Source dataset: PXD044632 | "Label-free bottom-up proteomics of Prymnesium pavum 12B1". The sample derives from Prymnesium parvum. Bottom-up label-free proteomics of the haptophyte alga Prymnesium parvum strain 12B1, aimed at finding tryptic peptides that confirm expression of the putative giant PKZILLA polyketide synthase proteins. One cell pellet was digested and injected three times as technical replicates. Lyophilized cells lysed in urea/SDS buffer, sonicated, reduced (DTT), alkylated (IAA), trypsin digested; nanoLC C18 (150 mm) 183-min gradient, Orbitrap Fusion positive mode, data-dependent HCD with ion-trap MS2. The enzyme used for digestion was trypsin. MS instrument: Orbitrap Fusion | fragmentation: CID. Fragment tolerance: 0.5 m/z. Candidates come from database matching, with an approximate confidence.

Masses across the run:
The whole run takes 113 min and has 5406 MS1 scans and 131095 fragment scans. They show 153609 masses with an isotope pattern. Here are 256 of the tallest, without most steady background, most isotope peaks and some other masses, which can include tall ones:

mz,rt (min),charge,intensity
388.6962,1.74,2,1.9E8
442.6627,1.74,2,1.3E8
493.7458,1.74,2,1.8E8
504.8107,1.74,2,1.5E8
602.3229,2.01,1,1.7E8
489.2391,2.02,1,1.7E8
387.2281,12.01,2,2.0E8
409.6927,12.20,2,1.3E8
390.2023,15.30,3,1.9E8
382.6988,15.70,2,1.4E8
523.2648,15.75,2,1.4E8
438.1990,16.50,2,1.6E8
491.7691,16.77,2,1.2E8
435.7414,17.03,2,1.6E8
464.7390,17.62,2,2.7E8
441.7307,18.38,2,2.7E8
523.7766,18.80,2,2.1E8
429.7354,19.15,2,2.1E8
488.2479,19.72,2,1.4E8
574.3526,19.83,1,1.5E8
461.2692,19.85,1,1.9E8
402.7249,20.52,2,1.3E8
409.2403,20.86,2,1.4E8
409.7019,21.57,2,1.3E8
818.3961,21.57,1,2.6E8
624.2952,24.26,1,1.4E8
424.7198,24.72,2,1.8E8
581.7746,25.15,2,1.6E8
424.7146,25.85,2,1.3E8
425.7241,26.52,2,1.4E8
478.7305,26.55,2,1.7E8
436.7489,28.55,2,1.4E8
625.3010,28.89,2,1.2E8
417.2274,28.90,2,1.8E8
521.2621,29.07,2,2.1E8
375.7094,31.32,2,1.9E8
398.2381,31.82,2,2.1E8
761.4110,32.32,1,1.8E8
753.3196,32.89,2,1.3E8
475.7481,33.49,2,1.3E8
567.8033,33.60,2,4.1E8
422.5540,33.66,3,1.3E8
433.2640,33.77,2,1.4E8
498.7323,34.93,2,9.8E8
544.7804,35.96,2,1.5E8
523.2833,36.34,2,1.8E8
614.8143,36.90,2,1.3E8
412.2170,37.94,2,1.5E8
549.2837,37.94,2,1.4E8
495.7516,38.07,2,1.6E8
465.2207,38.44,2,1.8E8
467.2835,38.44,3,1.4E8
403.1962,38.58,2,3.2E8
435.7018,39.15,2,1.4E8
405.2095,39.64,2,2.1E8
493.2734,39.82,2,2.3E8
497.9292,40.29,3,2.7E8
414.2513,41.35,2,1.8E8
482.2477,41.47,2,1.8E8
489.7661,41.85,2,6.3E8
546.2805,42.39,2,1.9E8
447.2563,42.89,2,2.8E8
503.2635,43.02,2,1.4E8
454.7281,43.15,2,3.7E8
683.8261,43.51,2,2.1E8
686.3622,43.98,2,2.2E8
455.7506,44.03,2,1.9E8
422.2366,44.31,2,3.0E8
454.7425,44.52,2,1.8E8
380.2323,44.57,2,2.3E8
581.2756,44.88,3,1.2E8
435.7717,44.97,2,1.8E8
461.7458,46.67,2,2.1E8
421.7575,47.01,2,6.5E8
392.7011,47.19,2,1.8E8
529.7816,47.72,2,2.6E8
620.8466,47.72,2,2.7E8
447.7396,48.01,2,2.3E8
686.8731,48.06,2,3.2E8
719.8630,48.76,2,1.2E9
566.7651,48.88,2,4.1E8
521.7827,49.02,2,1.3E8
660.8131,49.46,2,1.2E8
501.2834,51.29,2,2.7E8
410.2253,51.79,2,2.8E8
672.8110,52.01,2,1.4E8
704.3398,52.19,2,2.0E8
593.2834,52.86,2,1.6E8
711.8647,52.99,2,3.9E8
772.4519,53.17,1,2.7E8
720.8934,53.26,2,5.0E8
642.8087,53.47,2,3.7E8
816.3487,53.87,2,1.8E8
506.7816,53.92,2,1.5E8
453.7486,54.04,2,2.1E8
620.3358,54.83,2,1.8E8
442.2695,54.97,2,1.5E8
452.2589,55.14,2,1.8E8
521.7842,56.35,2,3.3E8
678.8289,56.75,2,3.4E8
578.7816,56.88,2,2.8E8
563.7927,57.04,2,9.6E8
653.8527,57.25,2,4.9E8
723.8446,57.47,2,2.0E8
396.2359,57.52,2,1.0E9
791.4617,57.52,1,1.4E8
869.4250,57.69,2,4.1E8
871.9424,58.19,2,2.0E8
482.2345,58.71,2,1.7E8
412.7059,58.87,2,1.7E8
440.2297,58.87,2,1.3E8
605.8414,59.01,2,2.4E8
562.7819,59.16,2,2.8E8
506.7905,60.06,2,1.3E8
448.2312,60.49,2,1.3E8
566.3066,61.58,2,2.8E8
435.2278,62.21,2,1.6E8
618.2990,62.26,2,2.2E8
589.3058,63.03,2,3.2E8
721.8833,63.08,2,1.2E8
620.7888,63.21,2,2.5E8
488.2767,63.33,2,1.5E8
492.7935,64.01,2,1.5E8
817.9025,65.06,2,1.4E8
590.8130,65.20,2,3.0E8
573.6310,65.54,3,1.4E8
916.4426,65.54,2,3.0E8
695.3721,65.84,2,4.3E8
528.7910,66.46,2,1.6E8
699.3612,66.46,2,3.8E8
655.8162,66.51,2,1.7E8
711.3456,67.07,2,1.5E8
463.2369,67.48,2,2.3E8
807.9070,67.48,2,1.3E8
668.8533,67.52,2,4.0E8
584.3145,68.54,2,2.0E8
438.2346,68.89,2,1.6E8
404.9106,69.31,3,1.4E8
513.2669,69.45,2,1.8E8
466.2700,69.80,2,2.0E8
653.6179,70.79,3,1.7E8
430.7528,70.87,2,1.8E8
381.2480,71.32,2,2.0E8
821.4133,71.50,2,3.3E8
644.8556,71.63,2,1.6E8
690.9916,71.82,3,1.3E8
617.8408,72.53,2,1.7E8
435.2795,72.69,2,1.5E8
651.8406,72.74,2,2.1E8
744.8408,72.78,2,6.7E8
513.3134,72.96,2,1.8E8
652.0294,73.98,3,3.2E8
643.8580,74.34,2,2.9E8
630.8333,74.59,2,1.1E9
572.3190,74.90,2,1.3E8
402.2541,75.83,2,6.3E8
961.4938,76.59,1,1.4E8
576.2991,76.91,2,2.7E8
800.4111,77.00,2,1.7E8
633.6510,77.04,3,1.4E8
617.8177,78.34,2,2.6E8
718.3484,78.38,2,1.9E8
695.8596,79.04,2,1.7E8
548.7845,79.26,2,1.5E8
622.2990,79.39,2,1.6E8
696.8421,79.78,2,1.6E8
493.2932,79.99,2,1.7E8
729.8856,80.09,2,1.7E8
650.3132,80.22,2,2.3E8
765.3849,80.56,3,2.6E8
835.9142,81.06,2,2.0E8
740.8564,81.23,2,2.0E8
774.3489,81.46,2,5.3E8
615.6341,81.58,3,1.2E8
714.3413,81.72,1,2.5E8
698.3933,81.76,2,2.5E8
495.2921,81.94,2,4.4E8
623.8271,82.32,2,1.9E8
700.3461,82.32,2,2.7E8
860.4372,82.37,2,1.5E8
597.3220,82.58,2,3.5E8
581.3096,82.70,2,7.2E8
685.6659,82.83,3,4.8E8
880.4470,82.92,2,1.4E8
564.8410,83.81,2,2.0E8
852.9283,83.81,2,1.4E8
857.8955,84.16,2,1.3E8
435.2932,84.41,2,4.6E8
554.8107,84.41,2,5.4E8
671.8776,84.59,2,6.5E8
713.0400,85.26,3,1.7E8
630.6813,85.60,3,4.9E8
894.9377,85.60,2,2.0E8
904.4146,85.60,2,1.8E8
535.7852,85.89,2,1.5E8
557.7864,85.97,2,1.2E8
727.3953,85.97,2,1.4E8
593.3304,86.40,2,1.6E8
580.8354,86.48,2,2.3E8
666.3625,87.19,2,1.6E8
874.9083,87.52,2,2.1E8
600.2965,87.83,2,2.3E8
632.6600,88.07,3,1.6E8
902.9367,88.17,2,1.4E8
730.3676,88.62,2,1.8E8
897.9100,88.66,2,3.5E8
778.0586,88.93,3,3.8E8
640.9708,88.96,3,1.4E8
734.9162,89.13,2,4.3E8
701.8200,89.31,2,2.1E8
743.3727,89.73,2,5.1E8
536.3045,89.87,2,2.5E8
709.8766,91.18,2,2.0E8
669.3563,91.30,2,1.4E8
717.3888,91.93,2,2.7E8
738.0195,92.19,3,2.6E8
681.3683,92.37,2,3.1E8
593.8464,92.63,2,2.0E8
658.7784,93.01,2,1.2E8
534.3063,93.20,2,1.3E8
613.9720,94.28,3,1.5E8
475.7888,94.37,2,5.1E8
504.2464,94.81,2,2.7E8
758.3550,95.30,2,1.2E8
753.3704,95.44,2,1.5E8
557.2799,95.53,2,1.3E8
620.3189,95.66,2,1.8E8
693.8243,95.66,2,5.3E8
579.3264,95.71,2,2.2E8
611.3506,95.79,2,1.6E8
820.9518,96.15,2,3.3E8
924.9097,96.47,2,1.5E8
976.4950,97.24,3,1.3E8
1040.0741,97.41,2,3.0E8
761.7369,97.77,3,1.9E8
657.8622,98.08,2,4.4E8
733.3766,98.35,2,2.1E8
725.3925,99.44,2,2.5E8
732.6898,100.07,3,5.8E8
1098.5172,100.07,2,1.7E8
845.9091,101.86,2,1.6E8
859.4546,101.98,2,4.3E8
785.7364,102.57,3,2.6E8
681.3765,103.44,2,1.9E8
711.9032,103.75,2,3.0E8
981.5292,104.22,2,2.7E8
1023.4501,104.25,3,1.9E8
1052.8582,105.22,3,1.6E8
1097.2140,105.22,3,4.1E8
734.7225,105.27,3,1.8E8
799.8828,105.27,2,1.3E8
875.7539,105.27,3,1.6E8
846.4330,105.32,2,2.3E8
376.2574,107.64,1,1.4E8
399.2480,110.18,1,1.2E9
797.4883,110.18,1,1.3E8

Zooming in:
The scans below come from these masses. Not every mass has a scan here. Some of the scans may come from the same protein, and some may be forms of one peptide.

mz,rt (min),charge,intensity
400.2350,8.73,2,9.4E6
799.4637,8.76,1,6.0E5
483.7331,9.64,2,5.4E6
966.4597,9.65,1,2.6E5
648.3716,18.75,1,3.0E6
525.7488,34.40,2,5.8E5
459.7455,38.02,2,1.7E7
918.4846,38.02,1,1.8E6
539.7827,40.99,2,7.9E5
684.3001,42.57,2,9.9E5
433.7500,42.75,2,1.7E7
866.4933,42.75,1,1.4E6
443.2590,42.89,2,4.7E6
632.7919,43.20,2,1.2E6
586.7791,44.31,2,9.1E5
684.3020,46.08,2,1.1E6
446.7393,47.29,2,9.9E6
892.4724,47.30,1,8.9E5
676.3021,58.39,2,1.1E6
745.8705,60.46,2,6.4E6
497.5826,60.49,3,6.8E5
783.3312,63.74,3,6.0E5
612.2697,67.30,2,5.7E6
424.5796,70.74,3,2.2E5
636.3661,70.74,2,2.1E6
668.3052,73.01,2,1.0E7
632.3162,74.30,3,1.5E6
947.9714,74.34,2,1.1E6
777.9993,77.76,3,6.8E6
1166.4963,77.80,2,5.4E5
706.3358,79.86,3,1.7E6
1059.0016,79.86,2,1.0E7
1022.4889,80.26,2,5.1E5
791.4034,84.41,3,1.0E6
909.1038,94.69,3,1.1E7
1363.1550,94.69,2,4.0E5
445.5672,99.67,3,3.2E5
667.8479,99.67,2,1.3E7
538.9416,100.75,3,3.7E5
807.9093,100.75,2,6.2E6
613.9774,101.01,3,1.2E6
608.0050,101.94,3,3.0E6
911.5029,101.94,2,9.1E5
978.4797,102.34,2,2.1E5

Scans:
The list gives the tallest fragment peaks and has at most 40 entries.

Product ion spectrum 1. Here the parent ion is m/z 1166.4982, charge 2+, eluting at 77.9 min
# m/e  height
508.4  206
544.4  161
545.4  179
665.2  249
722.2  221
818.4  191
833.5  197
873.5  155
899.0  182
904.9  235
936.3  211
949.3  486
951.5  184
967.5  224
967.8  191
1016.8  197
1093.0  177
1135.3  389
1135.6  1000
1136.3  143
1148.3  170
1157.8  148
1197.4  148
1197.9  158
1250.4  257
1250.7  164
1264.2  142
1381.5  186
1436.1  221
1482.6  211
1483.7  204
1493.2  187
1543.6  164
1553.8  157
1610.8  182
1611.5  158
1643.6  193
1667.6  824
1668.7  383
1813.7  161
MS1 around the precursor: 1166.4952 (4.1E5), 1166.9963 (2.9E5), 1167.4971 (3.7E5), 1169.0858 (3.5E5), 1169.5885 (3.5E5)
Possible identities:
- IGEVHEGGATMDWMEQEQER: confident, 99%
From: Elongation factor G, mitochondrial (AB1Y20_018952, A0AB34JSS2)
Peak assignments:
508.4  a5
665.2  b6
722.2  b7
818.4  y6
899.0  y15++
949.3  y7
951.5  b10
967.5  y16++
1016.8  y17++
1135.6  y8
1197.4  b12
1250.4  y9
1381.5  y10
1482.6  y11
1483.7  y11 13C
1553.8  y12
1610.8  y13
1643.6  b15
1667.6  y14
1668.7  y14 13C

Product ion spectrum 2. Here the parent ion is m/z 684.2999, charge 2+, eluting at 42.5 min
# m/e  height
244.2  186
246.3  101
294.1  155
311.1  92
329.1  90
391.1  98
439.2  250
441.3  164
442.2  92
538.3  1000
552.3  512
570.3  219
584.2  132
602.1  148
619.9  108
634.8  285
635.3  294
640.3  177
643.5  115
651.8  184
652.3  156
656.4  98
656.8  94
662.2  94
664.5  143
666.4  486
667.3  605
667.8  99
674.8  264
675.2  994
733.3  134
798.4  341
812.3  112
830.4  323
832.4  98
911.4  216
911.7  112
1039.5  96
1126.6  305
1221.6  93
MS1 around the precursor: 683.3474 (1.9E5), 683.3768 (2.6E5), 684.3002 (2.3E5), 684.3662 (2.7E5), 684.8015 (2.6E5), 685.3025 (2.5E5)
Possible identities:
- EAGAQLMEPM(ox)M(ox)K: confident, 99%
From: Elongation factor G, mitochondrial (AB1Y20_018952, A0AB34JSS2)
Peak assignments:
294.1  y2
311.1  b4-H2O
329.1  b4
439.2  b5-H2O
441.3  y3
538.3  y4
552.3  b6-H2O
570.3  b6
584.2  y10++
619.9  y11++
667.3  y5
675.2  precursor-H2O++
798.4  y6
812.3  b8-H2O
830.4  b8
911.4  y7
1039.5  y8
1221.6  b11 or y11-NH3

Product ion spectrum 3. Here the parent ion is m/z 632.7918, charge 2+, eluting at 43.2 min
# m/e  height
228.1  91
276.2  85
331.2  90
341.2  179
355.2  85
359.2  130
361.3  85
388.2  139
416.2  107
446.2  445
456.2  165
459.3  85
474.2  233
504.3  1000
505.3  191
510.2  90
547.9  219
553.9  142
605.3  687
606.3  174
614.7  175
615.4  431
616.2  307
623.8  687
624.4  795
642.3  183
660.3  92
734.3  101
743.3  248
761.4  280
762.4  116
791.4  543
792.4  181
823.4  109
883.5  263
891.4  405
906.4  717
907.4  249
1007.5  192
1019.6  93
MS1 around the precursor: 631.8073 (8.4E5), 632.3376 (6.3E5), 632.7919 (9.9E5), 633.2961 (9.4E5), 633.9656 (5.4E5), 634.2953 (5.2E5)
Possible identities:
- GTSIDGETPMTR: confident, 99%
From: Elongation factor G, mitochondrial (AB1Y20_018952, A0AB34JSS2)
Peak assignments:
228.1  b3-H2O
276.2  y2
331.2  a4
341.2  b4-H2O
359.2  b4
446.2  a5
456.2  b5-H2O
474.2  b5
504.3  y4
505.3  y4 13C
510.2  y9++
553.9  y10++
605.3  y5
606.3  y5 13C
623.8  precursor-H2O++
642.3  b7-H2O
660.3  b7
734.3  y6
743.3  b8-H2O
761.4  b8
762.4  b8 13C
791.4  y7
792.4  y7 13C
906.4  y8
907.4  y8 13C
1019.6  y9

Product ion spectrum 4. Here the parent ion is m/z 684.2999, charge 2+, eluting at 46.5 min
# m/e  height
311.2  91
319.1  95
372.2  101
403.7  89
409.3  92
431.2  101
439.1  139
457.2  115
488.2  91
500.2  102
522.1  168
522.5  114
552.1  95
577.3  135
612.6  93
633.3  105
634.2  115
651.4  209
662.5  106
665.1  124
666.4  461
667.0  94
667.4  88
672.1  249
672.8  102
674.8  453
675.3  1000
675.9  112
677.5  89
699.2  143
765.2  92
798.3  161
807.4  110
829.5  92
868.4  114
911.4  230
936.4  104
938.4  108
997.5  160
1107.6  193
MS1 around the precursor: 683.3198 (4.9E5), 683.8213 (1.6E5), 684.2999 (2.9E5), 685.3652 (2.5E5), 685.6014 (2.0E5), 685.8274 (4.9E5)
Possible identities:
- EAGAQLM(ox)EPMM(ox)K: tentative, 50%
- EAGAQLM(ox)EPM(ox)MK: tentative, 40%
From: Elongation factor G, mitochondrial (AB1Y20_018952, A0AB34JSS2)
Peak assignments (first sequence):
311.2  b4-H2O
439.1  b5-H2O
457.2  b5
522.1  y4
552.1  b6-H2O
633.3  y5-H2O
634.2  y5-NH3
651.4  y5
675.3  precursor-H2O++
699.2  b7-H2O
798.3  y6
911.4  y7

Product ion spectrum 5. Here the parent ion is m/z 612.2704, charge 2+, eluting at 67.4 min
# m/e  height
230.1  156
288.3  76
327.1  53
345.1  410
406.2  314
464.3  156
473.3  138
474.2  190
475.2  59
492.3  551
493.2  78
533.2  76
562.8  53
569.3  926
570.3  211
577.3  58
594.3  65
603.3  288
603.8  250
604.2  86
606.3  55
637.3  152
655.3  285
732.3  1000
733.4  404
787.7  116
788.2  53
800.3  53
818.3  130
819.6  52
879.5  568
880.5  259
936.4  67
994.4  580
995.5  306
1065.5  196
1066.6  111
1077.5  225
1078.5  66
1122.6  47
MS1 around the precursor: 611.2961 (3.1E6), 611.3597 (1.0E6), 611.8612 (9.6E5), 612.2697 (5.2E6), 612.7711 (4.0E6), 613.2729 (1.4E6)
Possible identities:
- TGADFYYC(cam)VK: confident, 99%
From: Elongation factor G, mitochondrial (AB1Y20_018952, A0AB34JSS2)
Peak assignments:
230.1  b3
327.1  b4-H2O
345.1  b4
406.2  y3
464.3  a5
474.2  b5-H2O
492.3  b5
493.2  b5 13C
533.2  y8++
569.3  y4
570.3  y4 13C
603.3  precursor-H2O++
637.3  b6-H2O
655.3  b6
732.3  y5
733.4  y5 13C
800.3  b7-H2O
818.3  b7
879.5  y6
880.5  y6 13C
994.4  y7
995.5  y7 13C
1065.5  y8
1066.6  y8 13C
1077.5  b9
1078.5  b9 13C
1122.6  y9

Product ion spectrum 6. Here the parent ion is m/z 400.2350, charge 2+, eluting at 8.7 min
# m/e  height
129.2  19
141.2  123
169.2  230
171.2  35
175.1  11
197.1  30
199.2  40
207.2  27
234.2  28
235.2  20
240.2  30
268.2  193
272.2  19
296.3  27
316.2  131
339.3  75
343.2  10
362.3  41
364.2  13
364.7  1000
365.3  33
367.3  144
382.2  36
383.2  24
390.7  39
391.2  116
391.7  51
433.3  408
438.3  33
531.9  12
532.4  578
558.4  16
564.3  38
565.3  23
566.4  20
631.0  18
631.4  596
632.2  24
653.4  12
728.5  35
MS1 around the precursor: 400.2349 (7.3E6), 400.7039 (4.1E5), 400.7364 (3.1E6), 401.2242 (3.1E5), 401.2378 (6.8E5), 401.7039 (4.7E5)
Possible identities:
- APVVAQSK: confident, 99%
From: Chromatin target of PRMT1 protein C-terminal domain-containing protein (AB1Y20_019569, A0AB34JUH0)
Peak assignments:
141.2  a2
169.2  b2
234.2  y2
240.2  a3
268.2  b3
316.2  y6++
339.3  a4
362.3  y3
364.7  y7++
367.3  b4
391.2  precursor-H2O++
433.3  y4
438.3  b5
532.4  y5
631.4  y6
728.5  y7

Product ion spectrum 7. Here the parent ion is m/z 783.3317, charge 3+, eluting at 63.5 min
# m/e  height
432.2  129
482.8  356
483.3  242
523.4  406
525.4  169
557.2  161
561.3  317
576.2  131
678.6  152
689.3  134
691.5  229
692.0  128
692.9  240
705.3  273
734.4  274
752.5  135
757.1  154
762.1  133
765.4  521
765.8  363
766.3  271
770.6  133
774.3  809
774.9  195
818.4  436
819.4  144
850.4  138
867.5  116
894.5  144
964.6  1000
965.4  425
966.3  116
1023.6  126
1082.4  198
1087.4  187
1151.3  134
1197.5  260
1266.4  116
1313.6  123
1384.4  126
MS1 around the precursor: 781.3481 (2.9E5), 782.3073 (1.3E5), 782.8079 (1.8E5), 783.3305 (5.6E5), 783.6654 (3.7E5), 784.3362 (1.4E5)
Relative to scan 1, this peptide measures about 15.99 Da heavier. Recurring here: that scan's b12 and y6. Moved by the same mass: scan 1's y7 to 965.4, y9 to 1266.4.
Possible identities:
- IGEVHEGGATMDWM(ox)EQEQER: fairly confident, 90%
From: Elongation factor G, mitochondrial (AB1Y20_018952, A0AB34JSS2)
Peak assignments:
432.2  y3
483.3  y7++
561.3  y4
576.2  y8++
689.3  y5
757.1  b14-H2O++
765.8  b14++
818.4  y6
819.4  y6 13C
850.4  b9
894.5  b16++
965.4  y7
966.3  y7 13C
1082.4  b11
1087.4  b19++
1197.5  b12
1266.4  y9

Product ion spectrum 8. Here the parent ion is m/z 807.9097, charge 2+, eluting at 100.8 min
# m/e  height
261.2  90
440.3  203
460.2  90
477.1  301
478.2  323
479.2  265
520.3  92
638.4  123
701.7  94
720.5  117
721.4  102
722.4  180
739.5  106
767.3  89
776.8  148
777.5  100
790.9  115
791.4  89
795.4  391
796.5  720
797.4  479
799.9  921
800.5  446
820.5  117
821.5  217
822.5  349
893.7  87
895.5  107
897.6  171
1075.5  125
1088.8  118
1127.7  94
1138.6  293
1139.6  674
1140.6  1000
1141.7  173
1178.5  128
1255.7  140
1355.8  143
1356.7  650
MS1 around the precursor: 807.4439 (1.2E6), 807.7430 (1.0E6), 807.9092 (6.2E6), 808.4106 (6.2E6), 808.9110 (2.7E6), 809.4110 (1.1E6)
Possible identities:
- IM(ox)TDPFVGTLTFTR: fairly confident, 90%
From: Elongation factor G, mitochondrial (AB1Y20_018952, A0AB34JSS2)
Peak assignments:
261.2  b2
477.1  b4
720.5  y6-H2O
777.5  y7-H2O
795.4  y7
820.5  b7
1138.6  y10

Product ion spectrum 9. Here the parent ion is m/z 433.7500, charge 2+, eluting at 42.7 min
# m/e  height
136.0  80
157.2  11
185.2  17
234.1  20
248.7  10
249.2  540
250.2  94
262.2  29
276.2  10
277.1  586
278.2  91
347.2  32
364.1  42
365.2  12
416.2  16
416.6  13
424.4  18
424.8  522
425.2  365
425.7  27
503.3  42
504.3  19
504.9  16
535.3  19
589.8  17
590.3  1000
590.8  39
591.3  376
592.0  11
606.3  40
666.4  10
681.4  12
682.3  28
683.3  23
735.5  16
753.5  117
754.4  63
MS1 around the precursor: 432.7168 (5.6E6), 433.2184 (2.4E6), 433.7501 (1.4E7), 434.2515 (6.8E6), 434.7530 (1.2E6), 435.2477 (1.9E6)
Possible identities:
- IYSGVLSK: confident, 99%
From: Elongation factor G, mitochondrial (AB1Y20_018952, A0AB34JSS2)
Peak assignments:
136.0  immonium Y
234.1  y2
249.2  a2
277.1  b2
347.2  y3
364.1  b3
365.2  b3 13C
424.8  precursor-H2O++
503.3  y5
504.3  y5 13C
590.3  y6
753.5  y7
754.4  y7 13C

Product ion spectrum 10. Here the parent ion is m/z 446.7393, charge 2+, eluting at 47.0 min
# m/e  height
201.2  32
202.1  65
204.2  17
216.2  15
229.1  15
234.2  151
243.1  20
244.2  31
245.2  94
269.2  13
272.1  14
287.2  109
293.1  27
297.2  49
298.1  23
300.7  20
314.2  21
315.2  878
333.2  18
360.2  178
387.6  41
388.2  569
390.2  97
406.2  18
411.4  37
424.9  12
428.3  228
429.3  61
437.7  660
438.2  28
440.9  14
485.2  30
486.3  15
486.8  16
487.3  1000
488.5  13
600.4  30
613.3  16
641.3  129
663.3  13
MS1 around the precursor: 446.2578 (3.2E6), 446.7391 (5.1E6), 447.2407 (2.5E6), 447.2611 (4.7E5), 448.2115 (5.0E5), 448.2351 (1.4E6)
Possible identities:
- EYIPGVSK: fairly confident, 85%
- something unlisted: doubtful, 15%
From: Elongation factor G, mitochondrial (AB1Y20_018952, A0AB34JSS2)
Peak assignments:
234.2  y2
244.2  y5++
293.1  b2
315.2  y3-H2O
388.2  b3-H2O
390.2  y4
437.7  precursor-H2O++
485.2  b4-H2O
487.3  y5
600.4  y6
641.3  b6-H2O

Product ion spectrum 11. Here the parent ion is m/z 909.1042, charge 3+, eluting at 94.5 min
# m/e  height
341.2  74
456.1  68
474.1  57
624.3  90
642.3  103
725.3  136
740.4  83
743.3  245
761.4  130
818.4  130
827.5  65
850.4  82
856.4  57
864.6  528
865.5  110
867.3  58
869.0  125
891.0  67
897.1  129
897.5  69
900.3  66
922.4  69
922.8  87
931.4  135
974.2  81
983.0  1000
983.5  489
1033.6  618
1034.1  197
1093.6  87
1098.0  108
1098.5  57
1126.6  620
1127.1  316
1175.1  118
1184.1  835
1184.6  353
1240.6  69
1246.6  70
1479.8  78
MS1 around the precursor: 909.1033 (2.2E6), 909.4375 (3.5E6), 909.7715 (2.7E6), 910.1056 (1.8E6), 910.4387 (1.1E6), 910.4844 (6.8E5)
Compared with scan 3, this peptide measures about 1460.72 Da heavier. The peaks in common include scan 3's b5 and b8. Shifted by that mass, divided by the ion's charge: scan 3's y9++ to 1240.6 (y23++ here).
Possible identities:
- GTSIDGETPMTRPSSDTQPFAALAFK: fairly confident, 90%
From: Elongation factor G, mitochondrial (AB1Y20_018952, A0AB34JSS2)
Peak assignments:
341.2  b4-H2O
456.1  b5-H2O
474.1  b5
624.3  b12++
642.3  b7-H2O
740.4  y14++
743.3  b8-H2O
761.4  b8
818.4  y15++
827.5  y23+++
856.4  y24+++
864.6  y8
865.5  y8 13C
867.3  b17++
869.0  y16++
922.4  b18-H2O++
931.4  b18++
974.2  y18-H2O++
983.0  y18++
1033.6  y19++
1093.6  y10
1098.0  y20++
1126.6  y21++
1175.1  y22-H2O++
1184.1  y22++
1240.6  y23++
1246.6  b12
1479.8  y14

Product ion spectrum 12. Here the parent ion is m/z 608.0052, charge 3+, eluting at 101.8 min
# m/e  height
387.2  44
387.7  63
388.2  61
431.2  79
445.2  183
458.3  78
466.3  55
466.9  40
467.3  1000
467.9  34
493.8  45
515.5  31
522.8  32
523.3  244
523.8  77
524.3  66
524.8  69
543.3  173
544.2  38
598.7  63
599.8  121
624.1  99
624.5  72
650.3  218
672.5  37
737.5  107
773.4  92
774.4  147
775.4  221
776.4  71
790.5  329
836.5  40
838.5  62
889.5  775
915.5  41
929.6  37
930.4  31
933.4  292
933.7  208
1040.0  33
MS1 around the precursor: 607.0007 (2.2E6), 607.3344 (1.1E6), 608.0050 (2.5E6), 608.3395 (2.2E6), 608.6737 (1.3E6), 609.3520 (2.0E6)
Possible identities:
- KGTLAGDFVPVLTGTAFK: fairly confident, 90%
From: Elongation factor G, mitochondrial (AB1Y20_018952, A0AB34JSS2)
Peak assignments:
445.2  b9++
466.3  y4
467.3  y9++
493.8  b10++
523.3  y5
543.3  b11++
599.8  b12++
624.1  y6
650.3  b13++
737.5  y7
773.4  b8-NH3
790.5  b8
836.5  y8
889.5  b9
933.4  y9

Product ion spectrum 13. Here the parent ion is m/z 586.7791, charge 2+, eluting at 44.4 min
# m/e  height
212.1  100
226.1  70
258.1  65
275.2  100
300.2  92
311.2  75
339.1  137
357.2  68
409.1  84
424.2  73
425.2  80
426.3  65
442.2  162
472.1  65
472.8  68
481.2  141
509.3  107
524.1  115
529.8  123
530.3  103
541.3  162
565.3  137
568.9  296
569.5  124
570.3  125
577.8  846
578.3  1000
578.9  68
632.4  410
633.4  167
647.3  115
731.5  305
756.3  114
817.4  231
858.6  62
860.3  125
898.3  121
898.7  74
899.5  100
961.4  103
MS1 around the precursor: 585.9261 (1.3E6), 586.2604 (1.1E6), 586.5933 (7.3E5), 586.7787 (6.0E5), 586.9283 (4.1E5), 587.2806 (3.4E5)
Possible identities: unidentified

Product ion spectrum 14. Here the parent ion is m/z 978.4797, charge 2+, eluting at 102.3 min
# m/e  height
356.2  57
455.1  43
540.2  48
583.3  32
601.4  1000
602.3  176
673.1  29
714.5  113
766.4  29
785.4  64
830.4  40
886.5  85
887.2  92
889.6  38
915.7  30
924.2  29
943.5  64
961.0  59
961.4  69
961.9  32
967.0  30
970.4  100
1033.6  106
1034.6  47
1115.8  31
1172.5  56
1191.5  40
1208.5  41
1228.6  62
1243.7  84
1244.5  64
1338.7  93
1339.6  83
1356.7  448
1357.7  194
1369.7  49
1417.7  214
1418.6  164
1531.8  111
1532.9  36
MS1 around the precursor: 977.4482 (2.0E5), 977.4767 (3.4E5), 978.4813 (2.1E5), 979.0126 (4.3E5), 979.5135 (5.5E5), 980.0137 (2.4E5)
Possible identities: unknown

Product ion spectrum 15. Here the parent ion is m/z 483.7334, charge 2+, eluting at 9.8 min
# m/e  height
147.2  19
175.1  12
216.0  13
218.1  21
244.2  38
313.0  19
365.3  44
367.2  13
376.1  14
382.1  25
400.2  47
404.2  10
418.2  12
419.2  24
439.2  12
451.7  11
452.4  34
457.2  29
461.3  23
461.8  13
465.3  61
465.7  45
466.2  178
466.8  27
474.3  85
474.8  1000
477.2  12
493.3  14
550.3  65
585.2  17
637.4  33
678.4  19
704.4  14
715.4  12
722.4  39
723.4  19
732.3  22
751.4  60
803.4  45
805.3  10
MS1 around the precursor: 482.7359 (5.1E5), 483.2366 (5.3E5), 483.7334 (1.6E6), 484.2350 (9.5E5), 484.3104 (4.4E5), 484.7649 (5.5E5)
Possible identities:
- QSGGSGQFAK: confident, 99%
From: Elongation factor G, mitochondrial (AB1Y20_018952, A0AB34JSS2)
Peak assignments:
147.2  y1
218.1  y2
365.3  y3
400.2  b5-NH3
457.2  b6-NH3
474.3  b6
474.8  precursor-H2O++
493.3  y4
550.3  y5
637.4  y6
732.3  b8-NH3
751.4  y8
803.4  b9-NH3

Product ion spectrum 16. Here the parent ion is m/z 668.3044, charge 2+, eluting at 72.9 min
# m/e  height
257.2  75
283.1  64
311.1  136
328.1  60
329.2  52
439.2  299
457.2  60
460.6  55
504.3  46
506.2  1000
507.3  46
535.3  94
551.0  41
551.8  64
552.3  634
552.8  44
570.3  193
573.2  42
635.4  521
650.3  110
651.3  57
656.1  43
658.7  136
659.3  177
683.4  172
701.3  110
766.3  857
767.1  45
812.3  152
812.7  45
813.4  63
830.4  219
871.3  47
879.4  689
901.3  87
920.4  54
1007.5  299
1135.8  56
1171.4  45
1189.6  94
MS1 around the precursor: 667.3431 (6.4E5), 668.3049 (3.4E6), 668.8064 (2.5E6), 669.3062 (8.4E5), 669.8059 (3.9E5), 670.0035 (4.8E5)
Compared with scan 2, the neutral mass is about 31.99 Da lighter. The peaks in common include scan 2's b6 and b8. Shifted by that mass: that scan's y4 to 506.2, y5 to 635.4, y6 to 766.3, y7 to 879.4, y8 to 1007.5.
Possible identities:
- EAGAQLMEPMMK: confident, 99%
From: Elongation factor G, mitochondrial (AB1Y20_018952, A0AB34JSS2)
Peak assignments:
311.1  b4-H2O
439.2  b5-H2O
457.2  b5
504.3  y8++
506.2  y4
507.3  y4 13C
552.3  b6-H2O
570.3  b6
635.4  y5
659.3  precursor-H2O++
683.4  b7-H2O
701.3  b7
766.3  y6
812.3  b8-H2O
830.4  b8
879.4  y7
1007.5  y8
1171.4  b11-H2O
1189.6  b11 or y11-NH3

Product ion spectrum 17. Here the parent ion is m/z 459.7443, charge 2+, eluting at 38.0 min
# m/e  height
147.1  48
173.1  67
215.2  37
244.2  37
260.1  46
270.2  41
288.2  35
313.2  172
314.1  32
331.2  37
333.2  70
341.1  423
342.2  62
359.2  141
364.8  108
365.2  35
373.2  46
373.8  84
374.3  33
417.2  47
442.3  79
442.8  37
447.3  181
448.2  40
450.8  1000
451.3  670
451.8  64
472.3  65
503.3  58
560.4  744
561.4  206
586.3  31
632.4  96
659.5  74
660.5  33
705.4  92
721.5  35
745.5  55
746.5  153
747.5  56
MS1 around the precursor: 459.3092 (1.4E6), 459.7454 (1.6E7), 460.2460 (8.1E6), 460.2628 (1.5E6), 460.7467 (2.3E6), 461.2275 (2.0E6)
Possible identities:
- GDSVLNSVK: confident, 99%
From: Elongation factor G, mitochondrial (AB1Y20_018952, A0AB34JSS2)
Peak assignments:
147.1  y1
173.1  b2
260.1  b3
331.2  a4
333.2  y3
341.1  b4-H2O
359.2  b4
364.8  y7-H2O++
373.8  y7++
447.3  y4
448.2  y4 13C
450.8  precursor-H2O++
472.3  b5
560.4  y5
561.4  y5 13C
586.3  b6
659.5  y6
660.5  y6 13C
746.5  y7
747.5  y7 13C

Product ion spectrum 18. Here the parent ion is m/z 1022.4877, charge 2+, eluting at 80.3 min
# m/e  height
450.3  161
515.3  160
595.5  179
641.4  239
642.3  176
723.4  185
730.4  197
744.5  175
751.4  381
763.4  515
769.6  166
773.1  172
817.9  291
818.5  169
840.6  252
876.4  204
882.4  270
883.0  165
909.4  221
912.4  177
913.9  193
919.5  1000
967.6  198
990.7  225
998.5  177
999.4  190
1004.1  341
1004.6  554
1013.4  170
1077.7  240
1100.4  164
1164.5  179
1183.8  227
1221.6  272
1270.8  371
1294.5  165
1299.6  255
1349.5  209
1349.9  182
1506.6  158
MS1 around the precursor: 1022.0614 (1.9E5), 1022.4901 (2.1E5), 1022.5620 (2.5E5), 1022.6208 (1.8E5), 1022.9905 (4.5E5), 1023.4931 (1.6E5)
Possible identities:
- YVAFDVQGSSAPVQTTSMR: fairly confident, 90%
From: Uncharacterized protein (AB1Y20_019533, A0AB34JRD2)
Peak assignments:
595.5  y5
723.4  y6
919.5  y8
967.6  b9
990.7  y9
1077.7  y10
1164.5  y11
1221.6  y12
1349.5  y13

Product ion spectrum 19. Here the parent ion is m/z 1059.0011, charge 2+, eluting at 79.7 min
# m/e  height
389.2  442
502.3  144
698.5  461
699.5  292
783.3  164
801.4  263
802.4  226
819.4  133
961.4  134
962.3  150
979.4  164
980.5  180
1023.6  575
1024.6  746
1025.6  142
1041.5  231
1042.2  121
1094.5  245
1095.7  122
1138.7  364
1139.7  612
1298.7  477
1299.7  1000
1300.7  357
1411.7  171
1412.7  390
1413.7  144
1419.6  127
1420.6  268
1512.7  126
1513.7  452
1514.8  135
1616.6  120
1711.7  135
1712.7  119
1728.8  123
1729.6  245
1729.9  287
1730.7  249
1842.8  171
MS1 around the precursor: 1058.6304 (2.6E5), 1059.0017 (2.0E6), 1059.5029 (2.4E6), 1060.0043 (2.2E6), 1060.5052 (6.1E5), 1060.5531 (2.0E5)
Possible identities:
- DTTTGETLC(cam)DPNNPVILEK: fairly confident, 90%
From: Elongation factor G, mitochondrial (AB1Y20_018952, A0AB34JSS2)
Peak assignments:
389.2  y3
502.3  y4
698.5  y6
801.4  b8-H2O
819.4  b8
961.4  b9-H2O
979.4  b9
1023.6  y9
1094.5  b10
1095.7  b10 13C
1138.7  y10
1298.7  y11
1411.7  y12
1419.6  b13
1512.7  y13
1711.7  b16-NH3
1712.7  b16-NH3 13C
1728.8  b16

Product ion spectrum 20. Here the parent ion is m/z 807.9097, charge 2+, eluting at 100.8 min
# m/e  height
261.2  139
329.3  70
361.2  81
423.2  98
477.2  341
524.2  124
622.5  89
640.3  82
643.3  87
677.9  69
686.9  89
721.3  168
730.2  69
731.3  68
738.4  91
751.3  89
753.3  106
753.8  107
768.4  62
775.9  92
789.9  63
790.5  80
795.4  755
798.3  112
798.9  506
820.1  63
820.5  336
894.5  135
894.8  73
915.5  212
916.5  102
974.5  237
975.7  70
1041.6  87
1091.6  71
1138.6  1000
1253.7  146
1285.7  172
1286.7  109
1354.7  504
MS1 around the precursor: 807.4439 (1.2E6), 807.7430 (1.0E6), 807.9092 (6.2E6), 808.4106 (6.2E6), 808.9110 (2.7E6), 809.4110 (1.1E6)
Same precursor as scan 8 and at about the same time. The peaks in common include that scan's b2, b4, b7, y7 and y10.
Possible identities:
- IM(ox)TDPFVGTLTFTR: confident, 99%
From: Elongation factor G, mitochondrial (AB1Y20_018952, A0AB34JSS2)
Peak assignments:
261.2  b2
423.2  y3
477.2  b4
524.2  y4
677.9  y12++
721.3  b6
738.4  y6
751.3  y13++
795.4  y7
798.9  precursor-H2O++
820.5  b7
894.5  y8
1041.6  y9
1091.6  b10
1138.6  y10
1253.7  y11
1354.7  y12

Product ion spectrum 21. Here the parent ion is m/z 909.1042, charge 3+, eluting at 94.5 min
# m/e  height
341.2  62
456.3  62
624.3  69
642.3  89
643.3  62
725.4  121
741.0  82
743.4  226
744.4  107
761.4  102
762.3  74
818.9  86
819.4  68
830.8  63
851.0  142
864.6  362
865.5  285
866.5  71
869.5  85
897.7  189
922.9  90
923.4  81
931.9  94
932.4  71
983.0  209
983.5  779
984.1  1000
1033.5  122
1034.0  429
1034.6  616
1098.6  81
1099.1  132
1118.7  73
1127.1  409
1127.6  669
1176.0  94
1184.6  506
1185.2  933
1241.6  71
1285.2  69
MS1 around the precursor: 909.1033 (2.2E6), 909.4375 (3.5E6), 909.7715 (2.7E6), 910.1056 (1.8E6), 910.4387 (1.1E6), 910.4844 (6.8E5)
The same precursor as scan 11 and at about the same time. Recurring here: scan 11's b8, y8, y15++, y18++ and y19++.
Possible identities:
- GTSIDGETPMTRPSSDTQPFAALAFK: tentative, 60%
- something unlisted: tentative, 40%
From: Elongation factor G, mitochondrial (AB1Y20_018952, A0AB34JSS2), if the peptide is right
Peak assignments:
341.2  b4-H2O
456.3  b5-H2O
642.3  b7-H2O
743.4  b8-H2O
744.4  b8-H2O 13C
761.4  b8
818.9  y15++
864.6  y8
922.9  b18-NH3++ or b18-H2O++
983.0  y18++
1034.0  y19++

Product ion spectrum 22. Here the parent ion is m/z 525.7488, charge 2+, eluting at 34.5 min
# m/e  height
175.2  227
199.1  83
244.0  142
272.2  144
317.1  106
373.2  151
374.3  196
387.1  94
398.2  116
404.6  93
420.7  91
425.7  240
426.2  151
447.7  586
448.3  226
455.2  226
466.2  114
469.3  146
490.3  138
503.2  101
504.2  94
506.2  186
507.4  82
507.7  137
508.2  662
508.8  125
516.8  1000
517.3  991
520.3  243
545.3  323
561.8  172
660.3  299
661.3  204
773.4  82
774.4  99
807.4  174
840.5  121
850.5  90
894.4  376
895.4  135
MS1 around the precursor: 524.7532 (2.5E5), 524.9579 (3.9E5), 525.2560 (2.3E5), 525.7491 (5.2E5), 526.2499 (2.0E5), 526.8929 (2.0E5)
Possible identities:
- GVSFDGNGAAR: confident, 99%
From: Fe2OG dioxygenase domain-containing protein (AB1Y20_012290, A0AB34IQG1)
Peak assignments:
175.2  y1
244.0  b3
317.1  y3
373.2  b4-H2O
374.3  y4
447.7  y9++
506.2  b5
516.8  precursor-H2O++
545.3  y6
660.3  y7
807.4  y8
894.4  y9
895.4  y9 13C

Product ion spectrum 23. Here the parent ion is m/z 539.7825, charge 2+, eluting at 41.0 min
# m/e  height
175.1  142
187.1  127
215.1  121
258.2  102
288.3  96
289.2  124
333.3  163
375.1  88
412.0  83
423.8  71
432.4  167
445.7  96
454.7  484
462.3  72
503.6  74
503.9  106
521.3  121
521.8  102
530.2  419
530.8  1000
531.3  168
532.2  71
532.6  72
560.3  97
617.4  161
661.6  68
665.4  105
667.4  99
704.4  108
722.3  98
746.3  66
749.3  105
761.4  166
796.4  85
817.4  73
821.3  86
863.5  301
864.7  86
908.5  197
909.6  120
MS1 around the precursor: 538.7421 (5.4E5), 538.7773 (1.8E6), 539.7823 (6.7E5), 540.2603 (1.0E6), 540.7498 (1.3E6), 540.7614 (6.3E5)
Possible identities:
- AVFGSGGAVASR: confident, 99%
From: Fe2OG dioxygenase domain-containing protein (AB1Y20_012290, A0AB34IQG1)
Peak assignments:
175.1  y1
333.3  y3
375.1  b4
432.4  y4
454.7  y10++
462.3  b5
530.8  precursor-H2O++
560.3  y6
617.4  y7
704.4  y8
746.3  b9
761.4  y9
817.4  b10
908.5  y10
909.6  y10 13C

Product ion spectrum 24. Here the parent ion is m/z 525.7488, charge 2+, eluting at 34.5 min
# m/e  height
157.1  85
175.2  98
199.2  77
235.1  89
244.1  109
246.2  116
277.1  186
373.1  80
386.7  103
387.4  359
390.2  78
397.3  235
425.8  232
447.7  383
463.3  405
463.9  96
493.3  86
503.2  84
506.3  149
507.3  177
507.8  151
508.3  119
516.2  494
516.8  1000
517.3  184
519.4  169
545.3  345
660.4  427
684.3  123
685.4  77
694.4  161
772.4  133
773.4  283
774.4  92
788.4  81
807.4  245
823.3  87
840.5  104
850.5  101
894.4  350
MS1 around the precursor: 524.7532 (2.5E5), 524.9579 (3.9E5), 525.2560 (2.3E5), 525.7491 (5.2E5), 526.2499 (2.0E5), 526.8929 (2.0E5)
Same precursor as scan 22 and at about the same time. Shared peaks include scan 22's b3, b5, y1, y6, y7, y8, y9 and y9++.
Possible identities:
- GVSFDGNGAAR: confident, 99%
From: Fe2OG dioxygenase domain-containing protein (AB1Y20_012290, A0AB34IQG1)
Peak assignments:
157.1  b2
175.2  y1
244.1  b3
246.2  y2
447.7  y9++
506.3  b5
516.8  precursor-H2O++
545.3  y6
660.4  y7
788.4  b9-NH3
807.4  y8
894.4  y9

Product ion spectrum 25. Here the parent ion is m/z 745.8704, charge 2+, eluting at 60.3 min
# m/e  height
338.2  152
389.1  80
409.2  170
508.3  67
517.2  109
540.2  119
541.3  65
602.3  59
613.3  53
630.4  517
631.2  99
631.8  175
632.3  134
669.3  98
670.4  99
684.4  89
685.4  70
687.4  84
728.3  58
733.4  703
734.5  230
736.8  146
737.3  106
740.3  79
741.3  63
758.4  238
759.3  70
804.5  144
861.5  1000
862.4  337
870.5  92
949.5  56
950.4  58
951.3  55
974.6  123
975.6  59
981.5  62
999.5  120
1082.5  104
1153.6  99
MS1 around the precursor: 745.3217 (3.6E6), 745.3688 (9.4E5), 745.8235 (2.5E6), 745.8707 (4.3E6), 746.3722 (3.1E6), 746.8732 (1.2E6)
Possible identities:
- VEC(cam)QIGAPQVAYR: confident, 99%
From: Elongation factor G, mitochondrial (AB1Y20_018952, A0AB34JSS2)
Peak assignments:
338.2  y2
389.1  b3
409.2  y3
508.3  y4
517.2  b4
602.3  a5
613.3  b5-NH3
630.4  b5
631.2  b5 13C
631.8  y11++
669.3  b6-H2O
670.4  b6-NH3
687.4  b6
733.4  y6
734.5  y6 13C
736.8  precursor-H2O++
740.3  b7-H2O
758.4  b7
759.3  b7 13C
804.5  y7
861.5  y8
862.4  y8 13C
974.6  y9
975.6  y9 13C
1082.5  b10
1153.6  b11

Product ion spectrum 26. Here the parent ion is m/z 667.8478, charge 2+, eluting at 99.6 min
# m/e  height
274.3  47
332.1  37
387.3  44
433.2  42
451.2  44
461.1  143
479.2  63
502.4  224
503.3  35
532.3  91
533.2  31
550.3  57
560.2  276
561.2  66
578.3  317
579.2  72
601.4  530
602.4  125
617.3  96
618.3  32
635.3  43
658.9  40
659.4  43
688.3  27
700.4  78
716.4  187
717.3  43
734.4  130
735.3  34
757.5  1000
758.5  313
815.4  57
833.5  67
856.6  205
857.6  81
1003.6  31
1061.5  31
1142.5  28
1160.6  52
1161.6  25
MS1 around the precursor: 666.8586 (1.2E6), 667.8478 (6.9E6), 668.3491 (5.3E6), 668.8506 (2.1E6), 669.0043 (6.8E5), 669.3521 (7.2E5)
Possible identities:
- ESDFVGVVDLVR: confident, 99%
From: Elongation factor G, mitochondrial (AB1Y20_018952, A0AB34JSS2)
Peak assignments:
274.3  y2
332.1  b3
387.3  y3
451.2  a4
461.1  b4-H2O
479.2  b4
502.4  y4
503.3  y4 13C
550.3  a5
560.2  b5-H2O
578.3  b5
579.2  b5 13C
601.4  y5
602.4  y5 13C
617.3  b6-H2O
618.3  b6-H2O 13C
635.3  b6
658.9  precursor-H2O++
700.4  y6
716.4  b7-H2O
717.3  b7-H2O 13C
734.4  b7
735.3  b7 13C
757.5  y7
758.5  y7 13C
815.4  b8-H2O
833.5  b8
856.6  y8
857.6  y8 13C
1003.6  y9
1061.5  b10
1160.6  b11
1161.6  b11 13C

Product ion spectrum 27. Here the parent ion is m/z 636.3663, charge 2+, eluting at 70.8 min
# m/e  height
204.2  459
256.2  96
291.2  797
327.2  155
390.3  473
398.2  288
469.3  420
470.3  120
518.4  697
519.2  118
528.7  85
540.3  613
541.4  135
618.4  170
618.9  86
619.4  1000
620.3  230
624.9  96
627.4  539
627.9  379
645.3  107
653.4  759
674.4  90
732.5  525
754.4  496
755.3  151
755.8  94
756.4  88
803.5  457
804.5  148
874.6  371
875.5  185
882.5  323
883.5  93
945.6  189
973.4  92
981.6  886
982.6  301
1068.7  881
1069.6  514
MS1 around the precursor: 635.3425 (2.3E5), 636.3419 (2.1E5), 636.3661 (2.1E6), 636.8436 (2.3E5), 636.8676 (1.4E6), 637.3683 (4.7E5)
Possible identities:
- AALAAAALTQVSGK: confident, 99%
From: Small EDRK-rich factor-like N-terminal domain-containing protein (AB1Y20_018123, A0AB34JQ11)
Peak assignments:
204.2  y2
256.2  b3
291.2  y3
327.2  b4
390.3  y4
398.2  b5
469.3  b6
470.3  b6 13C
518.4  y5
519.2  y5 13C
540.3  b7
541.4  b7 13C
619.4  y6
620.3  y6 13C
627.4  precursor-H2O++
653.4  b8
732.5  y7
754.4  b9
755.3  b9 13C
803.5  y8
804.5  y8 13C
874.6  y9
875.5  y9 13C
882.5  b10
883.5  b10 13C
945.6  y10
981.6  b11
982.6  b11 13C
1068.7  b12
1069.6  b12 13C

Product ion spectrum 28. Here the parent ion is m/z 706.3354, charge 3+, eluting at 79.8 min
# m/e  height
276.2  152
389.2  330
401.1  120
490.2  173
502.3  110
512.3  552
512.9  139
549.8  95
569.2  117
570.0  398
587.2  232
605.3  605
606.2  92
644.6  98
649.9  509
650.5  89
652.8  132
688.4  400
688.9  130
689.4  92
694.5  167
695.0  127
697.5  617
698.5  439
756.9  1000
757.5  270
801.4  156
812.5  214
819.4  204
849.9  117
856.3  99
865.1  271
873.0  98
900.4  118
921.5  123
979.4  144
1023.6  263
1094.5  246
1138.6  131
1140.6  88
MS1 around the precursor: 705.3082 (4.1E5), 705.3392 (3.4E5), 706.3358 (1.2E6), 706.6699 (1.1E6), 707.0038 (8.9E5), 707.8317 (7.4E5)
Same neutral mass as scan 19, at another charge and at about the same time. Shared peaks include that scan's b8, b9, b10, y3, y4, y9 and y10.
Possible identities:
- DTTTGETLC(cam)DPNNPVILEK: confident, 99%
From: Elongation factor G, mitochondrial (AB1Y20_018952, A0AB34JSS2)
Peak assignments:
276.2  y2
389.2  y3
490.2  b9++
502.3  y4
512.3  y9++
570.0  y10++
587.2  b6-H2O or b11-H2O++
605.3  b6
606.2  b6 13C
649.9  y11++
697.5  y12-H2O++
756.9  y13++
801.4  b8-H2O
812.5  y7
819.4  b8
849.9  y15++
865.1  b16++
900.4  y16++
921.5  b17++
979.4  b9
1023.6  y9
1094.5  b10
1138.6  y10

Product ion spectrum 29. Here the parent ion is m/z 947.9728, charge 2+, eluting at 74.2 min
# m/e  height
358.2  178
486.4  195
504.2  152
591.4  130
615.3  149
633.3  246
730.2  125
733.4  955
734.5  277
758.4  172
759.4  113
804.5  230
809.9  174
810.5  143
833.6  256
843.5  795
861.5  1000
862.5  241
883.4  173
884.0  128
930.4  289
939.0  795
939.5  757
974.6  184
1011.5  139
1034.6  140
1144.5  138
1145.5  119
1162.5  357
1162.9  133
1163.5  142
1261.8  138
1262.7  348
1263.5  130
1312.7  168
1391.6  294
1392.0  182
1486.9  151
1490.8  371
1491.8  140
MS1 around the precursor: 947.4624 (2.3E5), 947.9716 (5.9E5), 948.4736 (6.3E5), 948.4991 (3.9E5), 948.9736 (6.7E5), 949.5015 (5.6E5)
Relative to scan 25, the neutral mass is about 404.20 Da heavier. Recurring here: that scan's y6, y7, y8 and y9. Moved by the same mass: scan 25's b5 to 1034.6 (b8 here), b7 to 1162.5 (b10 here), b10 to 1486.9 (b13 here).
Possible identities:
- EFKVEC(cam)QIGAPQVAYR: confident, 99%
From: Elongation factor G, mitochondrial (AB1Y20_018952, A0AB34JSS2)
Peak assignments:
486.4  b4-H2O
504.2  b4
615.3  b5-H2O
633.3  b5
733.4  y6
734.5  y6 13C
804.5  y7
809.9  y14++
861.5  y8
862.5  y8 13C
883.4  y15++
939.0  precursor-H2O++
974.6  y9
1034.6  b8
1144.5  b10-H2O
1145.5  b10-H2O 13C
1162.5  b10
1262.7  y11
1263.5  y11 13C
1391.6  y12
1486.9  b13
1490.8  y13
1491.8  y13 13C

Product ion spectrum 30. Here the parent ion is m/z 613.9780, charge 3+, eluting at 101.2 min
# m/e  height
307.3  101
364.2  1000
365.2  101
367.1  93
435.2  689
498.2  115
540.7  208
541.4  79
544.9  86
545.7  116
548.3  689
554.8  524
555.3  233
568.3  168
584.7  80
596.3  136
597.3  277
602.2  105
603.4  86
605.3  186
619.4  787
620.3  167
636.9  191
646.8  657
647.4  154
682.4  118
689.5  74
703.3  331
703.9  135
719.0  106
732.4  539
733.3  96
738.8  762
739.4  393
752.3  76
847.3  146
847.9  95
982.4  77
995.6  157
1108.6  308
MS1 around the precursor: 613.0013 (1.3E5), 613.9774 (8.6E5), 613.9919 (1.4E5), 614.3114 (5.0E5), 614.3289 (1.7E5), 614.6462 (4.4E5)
Possible identities:
- TDIDHAVAGDIIAIAGC(cam)K: confident, 99%
From: Elongation factor G, mitochondrial (AB1Y20_018952, A0AB34JSS2)
Peak assignments:
307.3  y2
364.2  y3
365.2  y3 13C
435.2  y4
498.2  b10++
544.9  y11++
548.3  y5
554.8  b11++
619.4  y6
620.3  y6 13C
646.8  b13++
689.5  y14-H2O++
703.3  b14++
732.4  y7
733.3  y7 13C
738.8  b15++
752.3  b7
847.3  b17++
995.6  b10
1108.6  b11

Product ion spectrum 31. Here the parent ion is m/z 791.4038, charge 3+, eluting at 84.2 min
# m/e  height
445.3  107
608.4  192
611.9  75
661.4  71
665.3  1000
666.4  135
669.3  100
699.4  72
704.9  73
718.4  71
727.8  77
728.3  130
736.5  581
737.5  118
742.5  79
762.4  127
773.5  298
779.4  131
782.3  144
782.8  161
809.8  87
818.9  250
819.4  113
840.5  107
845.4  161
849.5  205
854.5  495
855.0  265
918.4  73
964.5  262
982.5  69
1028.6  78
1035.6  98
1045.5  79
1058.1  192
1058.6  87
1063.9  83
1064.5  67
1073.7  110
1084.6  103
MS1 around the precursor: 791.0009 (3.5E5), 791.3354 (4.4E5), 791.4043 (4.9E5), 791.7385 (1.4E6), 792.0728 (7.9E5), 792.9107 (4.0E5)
Possible identities:
- EKPAKPTLEDLDADLAGYQAAR: confident, 99%
From: Chromatin target of PRMT1 protein C-terminal domain-containing protein (AB1Y20_019569, A0AB34JUH0)
Peak assignments:
445.3  y4
608.4  y5
611.9  b11++
665.3  y6
666.4  y6 13C
669.3  b12++
704.9  b13++
718.4  y7-H2O
736.5  y7
737.5  y7 13C
762.4  b14++
818.9  b15++
845.4  b16-H2O++
849.5  y8
854.5  b16++
964.5  y9
1028.6  b19++
1035.6  y10
1058.1  y20++
1063.9  b20++

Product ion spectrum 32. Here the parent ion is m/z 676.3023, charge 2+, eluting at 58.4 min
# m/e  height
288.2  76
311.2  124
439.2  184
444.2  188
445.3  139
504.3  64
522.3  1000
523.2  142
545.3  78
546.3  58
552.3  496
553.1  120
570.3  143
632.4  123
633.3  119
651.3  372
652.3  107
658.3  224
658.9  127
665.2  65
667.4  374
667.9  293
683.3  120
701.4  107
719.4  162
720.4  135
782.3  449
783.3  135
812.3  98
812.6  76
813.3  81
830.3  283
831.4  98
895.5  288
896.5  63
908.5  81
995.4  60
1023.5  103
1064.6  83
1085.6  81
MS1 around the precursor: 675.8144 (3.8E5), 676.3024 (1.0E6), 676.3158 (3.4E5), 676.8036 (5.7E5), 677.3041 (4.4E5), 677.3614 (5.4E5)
Possible identities:
- EAGAQLMEPMM(ox)K: tentative, 45%
- EAGAQLMEPM(ox)MK: tentative, 45%
From: Elongation factor G, mitochondrial (AB1Y20_018952, A0AB34JSS2)
Peak assignments (first sequence):
311.2  b4-H2O
439.2  b5-H2O
504.3  y4-H2O
522.3  y4
523.2  y4 13C
552.3  b6-H2O
553.1  b6-H2O 13C
570.3  b6
651.3  y5
652.3  y5 13C
667.4  precursor-H2O++
683.3  b7-H2O
701.4  b7
782.3  y6
783.3  y6 13C
812.6  b8-H2O
830.3  b8
831.4  b8 13C
895.5  y7
896.5  y7 13C
1023.5  y8

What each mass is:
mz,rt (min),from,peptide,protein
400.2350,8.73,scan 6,APVVAQSK,Chromatin target of PRMT1 protein C-terminal domain-containing protein (A0AB34JUH0)
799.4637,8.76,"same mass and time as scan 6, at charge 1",APVVAQSK,Chromatin target of PRMT1 protein C-terminal domain-containing protein (A0AB34JUH0)
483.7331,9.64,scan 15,QSGGSGQFAK,"Elongation factor G, mitochondrial (A0AB34JSS2)"
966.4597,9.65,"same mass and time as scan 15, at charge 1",QSGGSGQFAK,"Elongation factor G, mitochondrial (A0AB34JSS2)"
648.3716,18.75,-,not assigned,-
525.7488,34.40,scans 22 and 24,GVSFDGNGAAR,Fe2OG dioxygenase domain-containing protein (A0AB34IQG1)
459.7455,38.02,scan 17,GDSVLNSVK,"Elongation factor G, mitochondrial (A0AB34JSS2)"
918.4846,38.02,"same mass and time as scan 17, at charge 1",GDSVLNSVK,"Elongation factor G, mitochondrial (A0AB34JSS2)"
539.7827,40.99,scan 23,AVFGSGGAVASR,Fe2OG dioxygenase domain-containing protein (A0AB34IQG1)
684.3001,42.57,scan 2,EAGAQLMEPM(ox)M(ox)K,"Elongation factor G, mitochondrial (A0AB34JSS2)"
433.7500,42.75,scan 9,IYSGVLSK,"Elongation factor G, mitochondrial (A0AB34JSS2)"
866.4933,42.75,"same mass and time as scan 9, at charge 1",IYSGVLSK,"Elongation factor G, mitochondrial (A0AB34JSS2)"
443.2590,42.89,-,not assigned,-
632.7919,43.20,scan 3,GTSIDGETPMTR,"Elongation factor G, mitochondrial (A0AB34JSS2)"
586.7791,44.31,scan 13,not assigned,-
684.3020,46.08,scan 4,EAGAQLM(ox)EPMM(ox)K (site uncertain),"Elongation factor G, mitochondrial (A0AB34JSS2)"
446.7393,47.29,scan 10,EYIPGVSK,"Elongation factor G, mitochondrial (A0AB34JSS2)"
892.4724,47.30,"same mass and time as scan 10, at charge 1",EYIPGVSK,"Elongation factor G, mitochondrial (A0AB34JSS2)"
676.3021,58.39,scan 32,EAGAQLMEPMM(ox)K (site uncertain),"Elongation factor G, mitochondrial (A0AB34JSS2)"
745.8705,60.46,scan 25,VEC(cam)QIGAPQVAYR,"Elongation factor G, mitochondrial (A0AB34JSS2)"
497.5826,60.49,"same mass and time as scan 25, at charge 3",VEC(cam)QIGAPQVAYR,"Elongation factor G, mitochondrial (A0AB34JSS2)"
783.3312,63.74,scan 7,IGEVHEGGATMDWM(ox)EQEQER,"Elongation factor G, mitochondrial (A0AB34JSS2)"
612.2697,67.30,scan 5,TGADFYYC(cam)VK,"Elongation factor G, mitochondrial (A0AB34JSS2)"
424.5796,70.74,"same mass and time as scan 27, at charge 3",AALAAAALTQVSGK,Small EDRK-rich factor-like N-terminal domain-containing protein (A0AB34JQ11)
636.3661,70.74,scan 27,AALAAAALTQVSGK,Small EDRK-rich factor-like N-terminal domain-containing protein (A0AB34JQ11)
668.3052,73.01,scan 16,EAGAQLMEPMMK,"Elongation factor G, mitochondrial (A0AB34JSS2)"
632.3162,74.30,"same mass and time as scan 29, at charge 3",EFKVEC(cam)QIGAPQVAYR,"Elongation factor G, mitochondrial (A0AB34JSS2)"
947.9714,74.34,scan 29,EFKVEC(cam)QIGAPQVAYR,"Elongation factor G, mitochondrial (A0AB34JSS2)"
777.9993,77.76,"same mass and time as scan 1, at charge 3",IGEVHEGGATMDWMEQEQER,"Elongation factor G, mitochondrial (A0AB34JSS2)"
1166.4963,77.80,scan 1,IGEVHEGGATMDWMEQEQER,"Elongation factor G, mitochondrial (A0AB34JSS2)"
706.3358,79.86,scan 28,DTTTGETLC(cam)DPNNPVILEK,"Elongation factor G, mitochondrial (A0AB34JSS2)"
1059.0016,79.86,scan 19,DTTTGETLC(cam)DPNNPVILEK,"Elongation factor G, mitochondrial (A0AB34JSS2)"
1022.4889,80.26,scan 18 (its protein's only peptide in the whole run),YVAFDVQGSSAPVQTTSMR,Uncharacterized protein (A0AB34JRD2) (rests on one peptide)
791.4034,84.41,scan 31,EKPAKPTLEDLDADLAGYQAAR,Chromatin target of PRMT1 protein C-terminal domain-containing protein (A0AB34JUH0)
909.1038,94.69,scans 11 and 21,GTSIDGETPMTRPSSDTQPFAALAFK,"Elongation factor G, mitochondrial (A0AB34JSS2)"
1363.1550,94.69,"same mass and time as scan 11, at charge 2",GTSIDGETPMTRPSSDTQPFAALAFK,"Elongation factor G, mitochondrial (A0AB34JSS2)"
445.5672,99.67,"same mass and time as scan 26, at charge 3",ESDFVGVVDLVR,"Elongation factor G, mitochondrial (A0AB34JSS2)"
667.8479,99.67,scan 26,ESDFVGVVDLVR,"Elongation factor G, mitochondrial (A0AB34JSS2)"
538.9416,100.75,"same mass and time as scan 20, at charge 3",IM(ox)TDPFVGTLTFTR,"Elongation factor G, mitochondrial (A0AB34JSS2)"
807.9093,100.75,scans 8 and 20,IM(ox)TDPFVGTLTFTR,"Elongation factor G, mitochondrial (A0AB34JSS2)"
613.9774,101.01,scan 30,TDIDHAVAGDIIAIAGC(cam)K,"Elongation factor G, mitochondrial (A0AB34JSS2)"
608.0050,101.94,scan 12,KGTLAGDFVPVLTGTAFK,"Elongation factor G, mitochondrial (A0AB34JSS2)"
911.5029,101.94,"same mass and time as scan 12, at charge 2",KGTLAGDFVPVLTGTAFK,"Elongation factor G, mitochondrial (A0AB34JSS2)"
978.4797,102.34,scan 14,not assigned,-

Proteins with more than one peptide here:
- Scans 1, 2, 3, 4, 5, 7, 8, 9, 10, 11, 12, 15, 16, 17, 19, 20, 25, 26, 28, 29, 30 and 32: 16 peptides of Elongation factor G, mitochondrial (AB1Y20_018952, A0AB34JSS2). These scans cover residues 77-96, 177-186, 206-217, 284-301, 327-383, 401-437, 505-520, 536-545, 577-584 and 636-647 of its 739 residues. Scan 21 may belong here too.
- Scans 6 and 31: 2 peptides of Chromatin target of PRMT1 protein C-terminal domain-containing protein (AB1Y20_019569, A0AB34JUH0). These scans cover residues 86-93 and 107-128 of its 138 residues.
- Scans 22, 23 and 24: 2 peptides of Fe2OG dioxygenase domain-containing protein (AB1Y20_012290, A0AB34IQG1). These scans cover residues 393-404 and 443-453 of its 933 residues.